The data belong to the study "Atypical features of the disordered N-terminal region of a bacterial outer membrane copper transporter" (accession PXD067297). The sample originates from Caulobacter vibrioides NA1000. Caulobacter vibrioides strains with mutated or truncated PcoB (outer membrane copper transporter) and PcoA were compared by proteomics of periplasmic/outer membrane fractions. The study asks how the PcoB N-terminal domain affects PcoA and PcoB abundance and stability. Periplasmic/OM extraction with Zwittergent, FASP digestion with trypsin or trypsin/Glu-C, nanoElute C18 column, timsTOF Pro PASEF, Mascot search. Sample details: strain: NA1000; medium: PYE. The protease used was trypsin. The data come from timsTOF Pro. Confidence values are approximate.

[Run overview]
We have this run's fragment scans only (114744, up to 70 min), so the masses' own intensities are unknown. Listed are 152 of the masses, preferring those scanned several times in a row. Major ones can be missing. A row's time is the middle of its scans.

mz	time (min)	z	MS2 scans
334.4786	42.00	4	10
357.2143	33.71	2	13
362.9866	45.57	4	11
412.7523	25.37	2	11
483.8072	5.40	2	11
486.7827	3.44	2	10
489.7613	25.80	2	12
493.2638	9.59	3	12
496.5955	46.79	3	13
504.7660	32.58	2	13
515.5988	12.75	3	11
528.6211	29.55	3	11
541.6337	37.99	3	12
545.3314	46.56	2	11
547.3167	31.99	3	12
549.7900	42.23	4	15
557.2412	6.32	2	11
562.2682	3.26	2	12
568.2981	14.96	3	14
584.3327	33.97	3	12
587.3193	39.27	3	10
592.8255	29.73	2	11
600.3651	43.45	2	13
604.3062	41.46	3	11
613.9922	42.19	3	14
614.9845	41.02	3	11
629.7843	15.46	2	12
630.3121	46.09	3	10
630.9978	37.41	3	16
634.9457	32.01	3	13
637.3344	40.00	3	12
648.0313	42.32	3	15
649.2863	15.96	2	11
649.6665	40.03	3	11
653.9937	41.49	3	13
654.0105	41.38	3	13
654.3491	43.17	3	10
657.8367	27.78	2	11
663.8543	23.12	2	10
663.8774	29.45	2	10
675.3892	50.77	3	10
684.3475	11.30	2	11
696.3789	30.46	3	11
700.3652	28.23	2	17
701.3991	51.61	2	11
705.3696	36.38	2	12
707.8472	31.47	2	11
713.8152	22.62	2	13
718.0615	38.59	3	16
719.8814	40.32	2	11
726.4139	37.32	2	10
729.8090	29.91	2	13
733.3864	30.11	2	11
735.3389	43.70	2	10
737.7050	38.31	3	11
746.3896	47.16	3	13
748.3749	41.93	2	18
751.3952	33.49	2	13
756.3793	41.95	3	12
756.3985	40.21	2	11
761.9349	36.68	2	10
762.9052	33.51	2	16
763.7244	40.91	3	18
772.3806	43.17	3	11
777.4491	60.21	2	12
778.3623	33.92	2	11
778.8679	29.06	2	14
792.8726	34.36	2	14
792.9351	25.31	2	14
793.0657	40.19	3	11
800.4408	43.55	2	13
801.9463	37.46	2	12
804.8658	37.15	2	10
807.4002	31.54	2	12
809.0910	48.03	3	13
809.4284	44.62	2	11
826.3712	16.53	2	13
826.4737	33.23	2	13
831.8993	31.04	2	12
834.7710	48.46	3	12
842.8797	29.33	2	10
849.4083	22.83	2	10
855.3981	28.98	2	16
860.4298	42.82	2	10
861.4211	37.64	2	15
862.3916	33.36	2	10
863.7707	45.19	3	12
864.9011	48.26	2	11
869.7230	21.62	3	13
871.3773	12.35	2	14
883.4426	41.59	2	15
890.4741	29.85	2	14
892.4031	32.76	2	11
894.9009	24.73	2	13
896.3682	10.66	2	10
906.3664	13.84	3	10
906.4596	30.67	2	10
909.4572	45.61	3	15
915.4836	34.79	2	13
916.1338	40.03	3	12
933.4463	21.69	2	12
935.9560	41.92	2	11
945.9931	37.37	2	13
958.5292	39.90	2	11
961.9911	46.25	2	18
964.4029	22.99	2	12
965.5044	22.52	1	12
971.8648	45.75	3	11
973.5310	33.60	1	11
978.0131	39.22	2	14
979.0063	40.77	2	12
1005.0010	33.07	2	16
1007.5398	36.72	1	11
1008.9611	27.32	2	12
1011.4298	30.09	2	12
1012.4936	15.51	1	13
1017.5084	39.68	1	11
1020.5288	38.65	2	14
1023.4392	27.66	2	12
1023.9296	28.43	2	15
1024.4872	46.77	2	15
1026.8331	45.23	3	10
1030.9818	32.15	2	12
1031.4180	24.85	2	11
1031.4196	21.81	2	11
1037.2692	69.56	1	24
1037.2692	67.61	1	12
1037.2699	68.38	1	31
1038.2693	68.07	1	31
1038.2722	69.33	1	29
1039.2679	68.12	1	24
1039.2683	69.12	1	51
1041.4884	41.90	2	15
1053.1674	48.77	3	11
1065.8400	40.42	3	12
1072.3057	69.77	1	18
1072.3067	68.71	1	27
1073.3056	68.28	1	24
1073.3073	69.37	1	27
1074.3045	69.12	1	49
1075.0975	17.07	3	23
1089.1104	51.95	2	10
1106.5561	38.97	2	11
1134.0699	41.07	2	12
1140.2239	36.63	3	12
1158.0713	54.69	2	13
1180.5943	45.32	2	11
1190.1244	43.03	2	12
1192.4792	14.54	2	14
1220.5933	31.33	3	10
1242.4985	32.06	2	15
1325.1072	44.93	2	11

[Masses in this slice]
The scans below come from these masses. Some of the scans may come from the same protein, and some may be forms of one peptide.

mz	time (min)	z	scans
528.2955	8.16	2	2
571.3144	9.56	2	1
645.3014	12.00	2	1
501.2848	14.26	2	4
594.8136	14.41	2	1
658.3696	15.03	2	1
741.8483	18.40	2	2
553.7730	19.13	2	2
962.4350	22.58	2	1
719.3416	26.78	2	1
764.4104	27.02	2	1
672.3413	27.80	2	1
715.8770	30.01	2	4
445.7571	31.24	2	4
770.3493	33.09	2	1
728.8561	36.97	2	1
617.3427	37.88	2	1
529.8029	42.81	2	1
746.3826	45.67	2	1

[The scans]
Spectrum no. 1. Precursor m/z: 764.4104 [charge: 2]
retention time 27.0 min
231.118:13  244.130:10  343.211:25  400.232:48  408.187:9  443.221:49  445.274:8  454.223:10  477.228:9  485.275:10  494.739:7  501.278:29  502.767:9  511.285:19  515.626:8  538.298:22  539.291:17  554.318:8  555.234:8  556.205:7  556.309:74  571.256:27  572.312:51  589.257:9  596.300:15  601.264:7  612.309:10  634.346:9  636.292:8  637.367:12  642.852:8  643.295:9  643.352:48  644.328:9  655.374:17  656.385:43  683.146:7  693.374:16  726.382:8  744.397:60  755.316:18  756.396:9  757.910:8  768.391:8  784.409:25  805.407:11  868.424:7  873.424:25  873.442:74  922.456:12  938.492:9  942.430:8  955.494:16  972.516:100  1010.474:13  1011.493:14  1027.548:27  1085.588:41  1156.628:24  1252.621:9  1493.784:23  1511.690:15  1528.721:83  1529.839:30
Matched peaks:
m/z 343.21: y3
m/z 400.23: y4
m/z 501.28: y5
m/z 572.31: y6
m/z 643.35: y7
m/z 744.40: y8
m/z 873.44: y9
m/z 972.52: y10
m/z 1085.59: y11
m/z 1156.63: y12
m/z 642.85: y13²⁺
m/z 693.37: y14²⁺
m/z 244.13: b3
m/z 443.22: b5
m/z 556.31: b6
m/z 655.37: b7
m/z 784.41: b8
m/z 1027.55: b11
m/z 726.38: y8-H2O
m/z 955.49: y10-NH3
m/z 634.35: y13-NH3²⁺
m/z 538.30: b6-H2O
m/z 539.29: b6-NH3
m/z 637.37: b7-H2O
m/z 868.42: b9-NH3
m/z 938.49: b10-H2O
Possible peptides:
#1 AATQALVETAATGPAR - very high
Source protein: Conserved hypothetical membrane protein (CCNA_02921, A0A0H3CBS8)

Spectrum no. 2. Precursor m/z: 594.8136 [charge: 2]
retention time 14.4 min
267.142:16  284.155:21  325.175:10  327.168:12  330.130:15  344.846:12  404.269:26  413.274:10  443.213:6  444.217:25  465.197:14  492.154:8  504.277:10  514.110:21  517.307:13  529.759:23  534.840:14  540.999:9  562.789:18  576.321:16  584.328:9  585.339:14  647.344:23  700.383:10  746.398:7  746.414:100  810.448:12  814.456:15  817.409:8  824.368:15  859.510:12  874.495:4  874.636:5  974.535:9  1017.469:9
Matched peaks:
m/z 404.27: y3
m/z 647.34: y5
m/z 746.41: y6
m/z 859.51: y7
m/z 974.54: y8
m/z 330.13: b3
m/z 443.21: b4
Possible peptides:
#1 VDDIVENTKR - very high
Source protein: DUF883 domain-containing protein (CCNA_03579, A0A0H3CDR1)

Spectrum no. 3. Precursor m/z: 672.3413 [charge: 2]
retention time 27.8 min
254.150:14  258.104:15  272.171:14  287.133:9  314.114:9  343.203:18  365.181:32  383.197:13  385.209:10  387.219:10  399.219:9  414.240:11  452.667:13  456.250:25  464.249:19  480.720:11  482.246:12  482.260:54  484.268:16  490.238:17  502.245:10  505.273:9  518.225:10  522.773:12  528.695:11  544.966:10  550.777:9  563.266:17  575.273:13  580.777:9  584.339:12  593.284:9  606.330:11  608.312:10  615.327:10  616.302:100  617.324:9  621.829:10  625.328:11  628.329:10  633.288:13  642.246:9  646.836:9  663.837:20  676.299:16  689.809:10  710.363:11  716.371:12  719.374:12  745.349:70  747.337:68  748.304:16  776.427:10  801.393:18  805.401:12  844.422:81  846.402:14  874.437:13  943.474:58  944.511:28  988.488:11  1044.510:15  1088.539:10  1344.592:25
Matched peaks:
m/z 616.30: y6
m/z 745.35: y7
m/z 844.42: y8
m/z 943.47: y9
m/z 522.77: y10²⁺
m/z 383.20: b4-H2O
m/z 482.26: b5-H2O
m/z 710.36: b7-H2O
m/z 663.84: prec-NH3²⁺
Possible peptides:
#1 EGLTVVEPDGATR - high
Source protein: Conserved hypothetical membrane protein (CCNA_02921, A0A0H3CBS8)

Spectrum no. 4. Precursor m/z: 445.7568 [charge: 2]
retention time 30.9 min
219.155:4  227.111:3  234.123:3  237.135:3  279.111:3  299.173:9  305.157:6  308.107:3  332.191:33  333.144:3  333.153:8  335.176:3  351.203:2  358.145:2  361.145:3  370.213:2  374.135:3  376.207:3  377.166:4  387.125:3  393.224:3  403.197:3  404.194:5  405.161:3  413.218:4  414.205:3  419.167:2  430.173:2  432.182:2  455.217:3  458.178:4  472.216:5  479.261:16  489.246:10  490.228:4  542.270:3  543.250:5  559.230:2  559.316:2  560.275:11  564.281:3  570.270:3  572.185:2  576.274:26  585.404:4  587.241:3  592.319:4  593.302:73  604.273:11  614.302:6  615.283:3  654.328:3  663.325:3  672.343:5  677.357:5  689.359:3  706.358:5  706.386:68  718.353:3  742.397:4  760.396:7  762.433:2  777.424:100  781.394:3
Matched peaks:
m/z 332.19: y3
m/z 479.26: y4
m/z 593.30: y5
m/z 706.39: y6
m/z 777.42: y7
m/z 559.32: b5
m/z 576.27: y5-NH3
m/z 689.36: y6-NH3
m/z 760.40: y7-NH3
m/z 299.17: internal ALN
m/z 333.15: internal FNA
m/z 489.25: internal LNFN
Possible peptides:
#1 IALNFNAK - very high
Source protein: TolA protein (tolA, A0A0H3CD06)

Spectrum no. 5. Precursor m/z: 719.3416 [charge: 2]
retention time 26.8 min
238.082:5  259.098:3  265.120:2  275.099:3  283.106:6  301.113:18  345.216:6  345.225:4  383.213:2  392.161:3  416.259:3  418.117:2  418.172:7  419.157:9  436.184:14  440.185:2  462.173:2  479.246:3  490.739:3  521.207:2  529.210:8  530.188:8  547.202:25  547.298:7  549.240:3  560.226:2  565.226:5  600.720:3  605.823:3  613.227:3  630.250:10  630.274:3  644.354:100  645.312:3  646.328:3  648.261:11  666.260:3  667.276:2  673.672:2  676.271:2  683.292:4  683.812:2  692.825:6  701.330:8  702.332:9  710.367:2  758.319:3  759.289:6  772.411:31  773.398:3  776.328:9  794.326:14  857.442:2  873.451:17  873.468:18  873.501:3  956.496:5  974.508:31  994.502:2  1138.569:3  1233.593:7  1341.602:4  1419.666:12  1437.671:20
Matched peaks:
m/z 345.23: y3
m/z 416.26: y4
m/z 547.30: y5
m/z 644.35: y6
m/z 772.41: y7
m/z 873.47: y8
m/z 974.51: y9
m/z 301.11: b3
m/z 565.23: b5
m/z 794.33: b7
m/z 956.50: y9-H2O
m/z 479.25: y9-NH3²⁺
m/z 1233.59: y11-H2O
m/z 283.11: b3-H2O
m/z 648.26: b6-H2O
m/z 776.33: b7-H2O
m/z 1437.67: prec
m/z 265.12: internal YT
m/z 436.18: internal GNYT
Possible peptides:
#1 EGNYTTQPMAGLR - very high
Source protein: Homoserine O-acetyltransferase (CCNA_03309, A0A0H3CCS8)

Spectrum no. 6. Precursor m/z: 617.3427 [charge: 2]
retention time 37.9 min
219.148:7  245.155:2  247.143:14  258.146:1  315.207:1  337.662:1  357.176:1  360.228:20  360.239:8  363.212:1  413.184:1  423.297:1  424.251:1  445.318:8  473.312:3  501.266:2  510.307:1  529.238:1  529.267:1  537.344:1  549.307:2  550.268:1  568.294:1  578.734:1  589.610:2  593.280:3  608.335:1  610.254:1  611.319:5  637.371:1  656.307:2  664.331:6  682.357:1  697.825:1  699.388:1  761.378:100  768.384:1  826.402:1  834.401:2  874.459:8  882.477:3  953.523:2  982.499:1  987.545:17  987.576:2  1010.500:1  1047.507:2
Matched peaks:
m/z 593.28: y5
m/z 664.33: y6
m/z 761.38: y7
m/z 874.46: y8
m/z 987.55: y9
m/z 247.14: b2
m/z 360.23: b3
m/z 473.31: b4
m/z 219.15: a2
m/z 445.32: a4
m/z 608.34: prec-H2O²⁺
m/z 357.18: internal PAST
m/z 423.30: internal VLIP
Possible peptides:
#1 FVLIPASTETR - very high
Source protein: Homoserine O-acetyltransferase (CCNA_03309, A0A0H3CCS8)

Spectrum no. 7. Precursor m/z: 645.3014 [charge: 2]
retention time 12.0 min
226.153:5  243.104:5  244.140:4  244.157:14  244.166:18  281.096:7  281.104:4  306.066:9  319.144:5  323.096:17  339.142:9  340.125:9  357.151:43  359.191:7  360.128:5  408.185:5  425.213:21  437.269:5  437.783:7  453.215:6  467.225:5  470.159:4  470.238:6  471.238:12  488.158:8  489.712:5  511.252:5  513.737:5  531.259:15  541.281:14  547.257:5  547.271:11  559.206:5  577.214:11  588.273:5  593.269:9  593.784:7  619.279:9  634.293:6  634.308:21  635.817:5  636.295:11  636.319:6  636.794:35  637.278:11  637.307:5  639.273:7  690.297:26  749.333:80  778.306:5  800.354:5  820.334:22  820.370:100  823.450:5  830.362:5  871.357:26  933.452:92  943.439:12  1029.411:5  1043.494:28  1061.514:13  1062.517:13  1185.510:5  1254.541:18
Matched peaks:
m/z 244.17: y2
m/z 359.19: y3
m/z 547.27: y5
m/z 634.31: y6
m/z 749.33: y7
m/z 820.37: y8
m/z 933.45: y9
m/z 467.23: y9²⁺
m/z 1061.51: y10
m/z 531.26: y10²⁺
m/z 588.27: y11²⁺
m/z 357.15: b3
m/z 470.24: b4
m/z 541.28: b5
m/z 830.36: b8
m/z 226.15: y2-H2O
m/z 1043.49: y10-H2O
m/z 339.14: b3-H2O
m/z 340.13: b3-NH3
m/z 453.22: b4-NH3
m/z 639.27: b6-NH3
m/z 1029.41: b10-NH3
m/z 636.30: prec-H2O²⁺
m/z 636.79: prec-NH3²⁺
m/z 1062.52: y10+i
Possible peptides:
#1 NNQLADSSTDPK - very high
Source protein: Microsomal dipeptidase (CCNA_02832, A0A0H3CAT8)

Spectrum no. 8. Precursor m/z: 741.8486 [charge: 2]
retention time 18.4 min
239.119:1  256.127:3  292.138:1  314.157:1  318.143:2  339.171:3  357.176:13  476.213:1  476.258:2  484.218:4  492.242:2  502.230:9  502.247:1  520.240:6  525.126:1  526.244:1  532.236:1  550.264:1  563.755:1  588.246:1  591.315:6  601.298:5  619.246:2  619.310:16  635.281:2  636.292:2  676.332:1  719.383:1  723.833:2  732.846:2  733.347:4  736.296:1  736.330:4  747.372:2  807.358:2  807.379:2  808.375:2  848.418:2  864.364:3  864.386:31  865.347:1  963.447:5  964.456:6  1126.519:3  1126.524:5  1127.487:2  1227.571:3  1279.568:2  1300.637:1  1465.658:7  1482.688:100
Matched peaks: no assignments
Possible peptides: unassigned

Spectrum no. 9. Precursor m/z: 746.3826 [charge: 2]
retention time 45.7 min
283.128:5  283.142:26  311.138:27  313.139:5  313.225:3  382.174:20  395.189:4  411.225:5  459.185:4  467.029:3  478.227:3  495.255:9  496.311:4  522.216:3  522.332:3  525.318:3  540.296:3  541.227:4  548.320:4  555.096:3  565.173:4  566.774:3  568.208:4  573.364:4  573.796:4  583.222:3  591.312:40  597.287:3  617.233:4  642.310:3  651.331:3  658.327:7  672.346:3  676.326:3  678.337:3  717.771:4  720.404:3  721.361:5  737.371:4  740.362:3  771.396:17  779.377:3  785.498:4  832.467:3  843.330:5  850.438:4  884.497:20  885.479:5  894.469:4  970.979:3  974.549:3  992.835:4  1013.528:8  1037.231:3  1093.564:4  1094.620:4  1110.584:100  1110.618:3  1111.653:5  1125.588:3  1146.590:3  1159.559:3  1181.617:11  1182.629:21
Matched peaks: no assignments
Possible peptides: not identified

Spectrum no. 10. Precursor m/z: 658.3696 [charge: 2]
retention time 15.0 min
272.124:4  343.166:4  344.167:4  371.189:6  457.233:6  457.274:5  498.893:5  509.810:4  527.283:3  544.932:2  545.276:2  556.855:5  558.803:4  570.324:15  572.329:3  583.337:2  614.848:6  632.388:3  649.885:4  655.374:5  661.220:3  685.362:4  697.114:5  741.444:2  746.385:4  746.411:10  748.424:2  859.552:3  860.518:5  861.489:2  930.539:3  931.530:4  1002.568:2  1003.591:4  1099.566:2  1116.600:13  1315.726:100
Matched peaks:
m/z 746.41: y7
m/z 930.54: y9
m/z 1116.60: y11
m/z 558.80: y11²⁺
m/z 457.23: b5
m/z 570.32: b6
m/z 685.36: b7
m/z 1099.57: y11-NH3
m/z 527.28: b11-NH3²⁺
m/z 1315.73: prec
Possible peptides:
#1 AKDAALDAVKSAR - high
Source protein: DUF883 domain-containing protein (CCNA_03579, A0A0H3CDR1)

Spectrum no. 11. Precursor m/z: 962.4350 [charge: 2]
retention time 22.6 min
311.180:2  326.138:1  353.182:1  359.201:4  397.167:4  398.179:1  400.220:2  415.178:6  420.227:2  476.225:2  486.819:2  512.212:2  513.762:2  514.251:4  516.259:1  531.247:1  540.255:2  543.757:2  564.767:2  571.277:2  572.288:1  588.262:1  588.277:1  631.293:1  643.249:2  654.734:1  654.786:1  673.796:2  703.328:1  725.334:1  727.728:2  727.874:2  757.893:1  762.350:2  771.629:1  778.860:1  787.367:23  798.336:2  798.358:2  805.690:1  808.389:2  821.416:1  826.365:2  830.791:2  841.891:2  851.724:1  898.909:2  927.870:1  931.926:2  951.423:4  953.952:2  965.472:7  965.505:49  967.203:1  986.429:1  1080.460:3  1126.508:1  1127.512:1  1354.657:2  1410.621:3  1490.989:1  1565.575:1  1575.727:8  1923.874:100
Matched peaks: no assignments
Possible peptides: no reliable match

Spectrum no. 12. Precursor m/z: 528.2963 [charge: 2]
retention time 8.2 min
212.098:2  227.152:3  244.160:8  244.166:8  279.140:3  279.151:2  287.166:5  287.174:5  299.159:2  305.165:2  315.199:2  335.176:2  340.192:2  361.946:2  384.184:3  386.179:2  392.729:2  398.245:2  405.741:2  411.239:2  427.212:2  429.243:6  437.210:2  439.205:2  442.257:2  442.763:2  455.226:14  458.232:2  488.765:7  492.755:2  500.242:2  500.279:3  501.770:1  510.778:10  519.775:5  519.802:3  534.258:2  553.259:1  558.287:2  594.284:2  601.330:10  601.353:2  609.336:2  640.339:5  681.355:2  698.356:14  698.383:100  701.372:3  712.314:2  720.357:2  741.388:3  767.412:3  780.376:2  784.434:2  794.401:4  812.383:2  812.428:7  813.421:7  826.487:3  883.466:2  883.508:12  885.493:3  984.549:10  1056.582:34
Matched peaks:
m/z 244.17: y2
m/z 315.20: y3
m/z 429.24: y4
m/z 500.28: y5
m/z 601.33: y6
m/z 698.38: y7
m/z 826.49: y8
m/z 883.51: y9
m/z 442.26: y9²⁺
m/z 984.55: y10
m/z 741.39: b8
m/z 812.43: b9
m/z 681.36: y7-NH3
m/z 340.19: b4-H2O
m/z 609.34: b7-H2O
m/z 794.40: b9-H2O
m/z 784.43: a9
m/z 519.78: prec-NH3²⁺
m/z 287.17: internal TGK
m/z 455.23: internal PTANA
Possible peptides:
#1 ATGKPTANAPK - very high
Source protein: TolA protein (tolA, A0A0H3CD06)

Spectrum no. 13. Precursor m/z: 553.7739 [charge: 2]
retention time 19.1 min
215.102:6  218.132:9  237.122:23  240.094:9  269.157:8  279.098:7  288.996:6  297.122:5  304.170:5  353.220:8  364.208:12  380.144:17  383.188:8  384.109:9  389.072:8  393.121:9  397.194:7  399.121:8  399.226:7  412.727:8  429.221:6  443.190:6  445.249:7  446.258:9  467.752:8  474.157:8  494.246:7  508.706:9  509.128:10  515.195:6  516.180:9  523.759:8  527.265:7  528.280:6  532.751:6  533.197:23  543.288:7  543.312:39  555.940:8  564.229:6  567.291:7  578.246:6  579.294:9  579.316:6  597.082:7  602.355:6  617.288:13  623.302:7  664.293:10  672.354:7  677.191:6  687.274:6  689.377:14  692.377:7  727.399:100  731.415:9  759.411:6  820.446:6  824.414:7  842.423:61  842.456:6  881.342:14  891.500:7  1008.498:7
Matched peaks:
m/z 446.26: y4
m/z 543.31: y5
m/z 727.40: y7
m/z 842.42: y8
m/z 380.14: b3
m/z 564.23: b5
m/z 824.41: y8-H2O
m/z 494.25: y9-H2O²⁺
m/z 237.12: a2
Possible peptides:
#1 TYDPSPGLEK - high
Source protein: Homoserine O-acetyltransferase (CCNA_03309, A0A0H3CCS8)

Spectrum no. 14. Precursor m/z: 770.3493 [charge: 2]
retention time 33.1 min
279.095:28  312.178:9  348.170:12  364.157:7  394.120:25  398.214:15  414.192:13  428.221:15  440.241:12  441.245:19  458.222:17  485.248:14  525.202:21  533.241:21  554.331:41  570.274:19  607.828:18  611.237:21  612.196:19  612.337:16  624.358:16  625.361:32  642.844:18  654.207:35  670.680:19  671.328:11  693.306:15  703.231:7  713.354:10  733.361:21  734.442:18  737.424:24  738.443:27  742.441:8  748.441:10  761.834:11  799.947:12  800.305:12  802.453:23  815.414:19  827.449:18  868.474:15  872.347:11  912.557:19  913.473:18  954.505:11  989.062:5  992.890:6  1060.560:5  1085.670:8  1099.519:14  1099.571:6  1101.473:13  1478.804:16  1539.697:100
Matched peaks:
m/z 312.18: y2
m/z 440.24: y3
m/z 624.36: y5
m/z 868.47: y7
m/z 279.10: b2
m/z 654.21: b5-H2O
m/z 761.83: prec-NH3²⁺
m/z 1539.70: prec
Possible peptides:
#1 YDYDDMIALQHR - high
Source protein: Homoserine O-acetyltransferase (CCNA_03309, A0A0H3CCS8)

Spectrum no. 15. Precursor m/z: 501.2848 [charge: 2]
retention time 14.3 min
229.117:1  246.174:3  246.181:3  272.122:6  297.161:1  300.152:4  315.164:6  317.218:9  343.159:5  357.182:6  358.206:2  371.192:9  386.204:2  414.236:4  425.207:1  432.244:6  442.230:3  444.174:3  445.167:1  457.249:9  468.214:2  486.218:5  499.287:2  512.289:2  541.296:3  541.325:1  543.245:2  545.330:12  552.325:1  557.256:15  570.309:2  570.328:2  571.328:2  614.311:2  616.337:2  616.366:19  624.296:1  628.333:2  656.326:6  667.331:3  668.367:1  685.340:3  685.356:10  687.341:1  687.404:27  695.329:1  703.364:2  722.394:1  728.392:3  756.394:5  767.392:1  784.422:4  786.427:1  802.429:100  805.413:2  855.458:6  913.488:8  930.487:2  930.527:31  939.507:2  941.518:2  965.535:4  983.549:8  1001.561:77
Against scan 10, this peptide measures about 314.17 Da lighter. Recurring here: that scan's b6 and b7. Shifted by that mass: that scan's y7 to 432.24 (y4 here), y9 to 616.37 (y6 here), y11 to 802.43 (y8 here).
Matched peaks:
m/z 246.18: y2
m/z 317.22: y3
m/z 432.24: y4
m/z 545.33: y5
m/z 616.37: y6
m/z 687.40: y7
m/z 802.43: y8
m/z 930.53: y9
m/z 315.16: b3
m/z 386.20: b4
m/z 457.25: b5
m/z 570.33: b6
m/z 685.36: b7
m/z 756.39: b8
m/z 855.46: b9
m/z 414.24: y4-H2O
m/z 784.42: y8-H2O
m/z 913.49: y9-NH3
m/z 297.16: b3-H2O
m/z 667.33: b7-H2O
m/z 358.21: a4
m/z 728.39: a8
m/z 1001.56: prec
m/z 229.12: internal LD
m/z 371.19: internal DAAL
Possible peptides:
#1 AKDAALDAVK - very high
Source protein: DUF883 domain-containing protein (CCNA_03579, A0A0H3CDR1)

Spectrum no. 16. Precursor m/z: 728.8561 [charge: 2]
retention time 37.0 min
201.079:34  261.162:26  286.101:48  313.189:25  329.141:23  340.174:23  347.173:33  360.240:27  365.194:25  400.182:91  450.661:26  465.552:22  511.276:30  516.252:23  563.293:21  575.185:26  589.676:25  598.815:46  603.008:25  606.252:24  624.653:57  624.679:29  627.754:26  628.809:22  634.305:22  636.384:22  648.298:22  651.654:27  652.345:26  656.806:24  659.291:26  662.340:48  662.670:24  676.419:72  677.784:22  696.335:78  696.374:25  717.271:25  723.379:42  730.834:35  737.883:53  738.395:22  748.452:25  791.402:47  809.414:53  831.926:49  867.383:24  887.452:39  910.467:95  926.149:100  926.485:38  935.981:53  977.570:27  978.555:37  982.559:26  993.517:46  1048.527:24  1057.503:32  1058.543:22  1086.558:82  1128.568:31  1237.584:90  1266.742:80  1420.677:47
Matched peaks:
m/z 696.34: y6
m/z 809.41: y7
m/z 910.47: y8
m/z 1128.57: y10
m/z 628.81: y11²⁺
m/z 329.14: b3
m/z 400.18: b4
m/z 648.30: b6
m/z 791.40: y7-H2O
Possible peptides:
#1 AEQAFTLSETGFR - very high
Source protein: Aldose 1-epimerase (CCNA_03432, A0A0H3CCA0)

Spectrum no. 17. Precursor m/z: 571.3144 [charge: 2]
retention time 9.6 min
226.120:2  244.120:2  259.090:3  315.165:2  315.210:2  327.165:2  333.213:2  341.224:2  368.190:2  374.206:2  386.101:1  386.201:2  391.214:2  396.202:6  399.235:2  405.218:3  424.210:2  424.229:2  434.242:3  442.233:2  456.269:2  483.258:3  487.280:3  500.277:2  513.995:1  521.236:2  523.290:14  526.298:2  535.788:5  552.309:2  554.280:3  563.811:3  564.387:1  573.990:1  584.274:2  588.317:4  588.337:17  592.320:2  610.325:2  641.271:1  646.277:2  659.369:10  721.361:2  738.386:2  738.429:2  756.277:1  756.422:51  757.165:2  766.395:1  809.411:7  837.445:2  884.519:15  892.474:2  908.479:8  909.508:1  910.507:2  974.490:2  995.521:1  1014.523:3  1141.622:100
Matched peaks:
m/z 333.21: y3
m/z 588.34: y6
m/z 659.37: y7
m/z 756.42: y8
m/z 884.52: y9
m/z 500.28: y10²⁺
m/z 535.79: y11²⁺
m/z 386.20: b4
m/z 483.26: b5
m/z 738.39: b8
m/z 809.41: b9
m/z 405.22: b9²⁺
m/z 908.48: b10
m/z 995.52: b11
m/z 368.19: b4-H2O
m/z 721.36: b8-NH3
m/z 396.20: b9-H2O²⁺
m/z 1141.62: prec
m/z 315.17: internal ADK
m/z 327.17: internal APSA
m/z 523.29: internal PAPSAV
Possible peptides:
#1 AADKPAPSAVSK - very high
Source protein: Microsomal dipeptidase (CCNA_02832, A0A0H3CAT8)

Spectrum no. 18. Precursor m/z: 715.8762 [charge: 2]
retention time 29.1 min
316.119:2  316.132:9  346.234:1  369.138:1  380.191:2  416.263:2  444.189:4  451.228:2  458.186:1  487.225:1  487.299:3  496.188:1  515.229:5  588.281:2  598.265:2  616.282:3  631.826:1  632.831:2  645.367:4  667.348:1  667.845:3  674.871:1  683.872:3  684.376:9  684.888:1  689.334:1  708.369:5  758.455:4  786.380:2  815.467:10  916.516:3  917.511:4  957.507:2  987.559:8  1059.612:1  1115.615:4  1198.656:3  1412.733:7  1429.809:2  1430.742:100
Matched peaks:
m/z 416.26: y4
m/z 487.30: y5
m/z 645.37: y7
m/z 758.46: y8
m/z 815.47: y9
m/z 916.52: y10
m/z 987.56: y11
m/z 1115.62: y13
m/z 631.83: y14²⁺
m/z 667.35: y15²⁺
m/z 316.13: b3
m/z 444.19: b5
m/z 515.23: b6
m/z 616.28: b7
m/z 786.38: b9
m/z 1198.66: y14-CH4SO
m/z 380.19: b5-CH4SO
m/z 451.23: b6-CH4SO
m/z 598.27: b7-H2O
m/z 588.28: a7
m/z 683.87: prec-CH4SO²⁺
m/z 1430.74: prec
m/z 917.51: y10+i
Possible peptides:
#1 PAM(ox)GAATGLSAAALGR - very high
Source protein: TolA protein (tolA, A0A0H3CD06)

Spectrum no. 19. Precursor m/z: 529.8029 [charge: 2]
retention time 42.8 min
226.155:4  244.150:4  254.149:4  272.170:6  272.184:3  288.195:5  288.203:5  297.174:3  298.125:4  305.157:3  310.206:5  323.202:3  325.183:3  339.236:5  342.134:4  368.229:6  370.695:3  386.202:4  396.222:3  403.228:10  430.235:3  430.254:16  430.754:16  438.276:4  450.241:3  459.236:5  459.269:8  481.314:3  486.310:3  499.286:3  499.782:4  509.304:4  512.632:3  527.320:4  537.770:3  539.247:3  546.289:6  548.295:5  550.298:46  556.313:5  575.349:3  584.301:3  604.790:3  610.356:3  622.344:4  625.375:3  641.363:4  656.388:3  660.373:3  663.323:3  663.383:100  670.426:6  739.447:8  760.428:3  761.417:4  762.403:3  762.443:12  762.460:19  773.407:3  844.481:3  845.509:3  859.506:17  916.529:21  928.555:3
Matched peaks:
m/z 288.20: y2
m/z 403.23: y3
m/z 550.30: y4
m/z 663.38: y5
m/z 762.44: y6
m/z 859.51: y7
m/z 430.25: y7²⁺
m/z 916.53: y8
m/z 396.22: b5
m/z 509.30: b6
m/z 656.39: b7
m/z 386.20: y3-NH3
m/z 368.23: a5
m/z 481.31: a6
m/z 254.15: internal GPV
m/z 430.75: y7²⁺+i
Possible peptides:
#1 AAGPVLFDLR - very high
Source protein: Conserved hypothetical membrane protein (CCNA_02921, A0A0H3CBS8)

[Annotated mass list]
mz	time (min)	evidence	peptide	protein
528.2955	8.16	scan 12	ATGKPTANAPK	tolA
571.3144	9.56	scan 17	AADKPAPSAVSK	Microsomal dipeptidase (A0A0H3CAT8)
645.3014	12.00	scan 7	NNQLADSSTDPK	Microsomal dipeptidase (A0A0H3CAT8)
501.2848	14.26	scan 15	AKDAALDAVK	DUF883 domain-containing protein (A0A0H3CDR1)
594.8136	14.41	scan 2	VDDIVENTKR	DUF883 domain-containing protein (A0A0H3CDR1)
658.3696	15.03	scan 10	AKDAALDAVKSAR	DUF883 domain-containing protein (A0A0H3CDR1)
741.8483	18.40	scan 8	unknown	-
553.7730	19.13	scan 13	TYDPSPGLEK	Homoserine O-acetyltransferase (A0A0H3CCS8)
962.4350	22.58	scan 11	unknown	-
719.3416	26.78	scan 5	EGNYTTQPMAGLR	Homoserine O-acetyltransferase (A0A0H3CCS8)
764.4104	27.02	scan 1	AATQALVETAATGPAR	Conserved hypothetical membrane protein (A0A0H3CBS8)
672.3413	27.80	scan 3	EGLTVVEPDGATR	Conserved hypothetical membrane protein (A0A0H3CBS8)
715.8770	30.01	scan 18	PAM(ox)GAATGLSAAALGR	tolA
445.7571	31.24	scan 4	IALNFNAK	tolA
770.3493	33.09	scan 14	YDYDDMIALQHR	Homoserine O-acetyltransferase (A0A0H3CCS8)
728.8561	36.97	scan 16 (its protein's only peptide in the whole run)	AEQAFTLSETGFR	Aldose 1-epimerase (A0A0H3CCA0) (rests on one peptide)
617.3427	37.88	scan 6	FVLIPASTETR	Homoserine O-acetyltransferase (A0A0H3CCS8)
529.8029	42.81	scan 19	AAGPVLFDLR	Conserved hypothetical membrane protein (A0A0H3CBS8)
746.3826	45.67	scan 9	unknown	-

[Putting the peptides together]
- Scans 1, 3 and 19: 3 peptides of Conserved hypothetical membrane protein (CCNA_02921, A0A0H3CBS8). These scans cover residues 208-217, 461-473 and 526-541 of its 574 residues.
- Scans 2, 10 and 15: 3 peptides of DUF883 domain-containing protein (CCNA_03579, A0A0H3CDR1). These scans cover residues 16-38 of its 102 residues.
- Scans 4, 12 and 18: 3 peptides of TolA protein (tolA, A0A0H3CD06). These scans cover residues 140-150, 163-178 and 258-265 of its 270 residues.
- Scans 5, 6, 13 and 14: 4 peptides of Homoserine O-acetyltransferase (CCNA_03309, A0A0H3CCS8). These scans cover residues 134-145, 216-228, 283-292 and 327-337 of its 358 residues.
- Scans 7 and 17: 2 peptides of Microsomal dipeptidase (CCNA_02832, A0A0H3CAT8). These scans cover residues 32-43 and 194-205 of its 422 residues.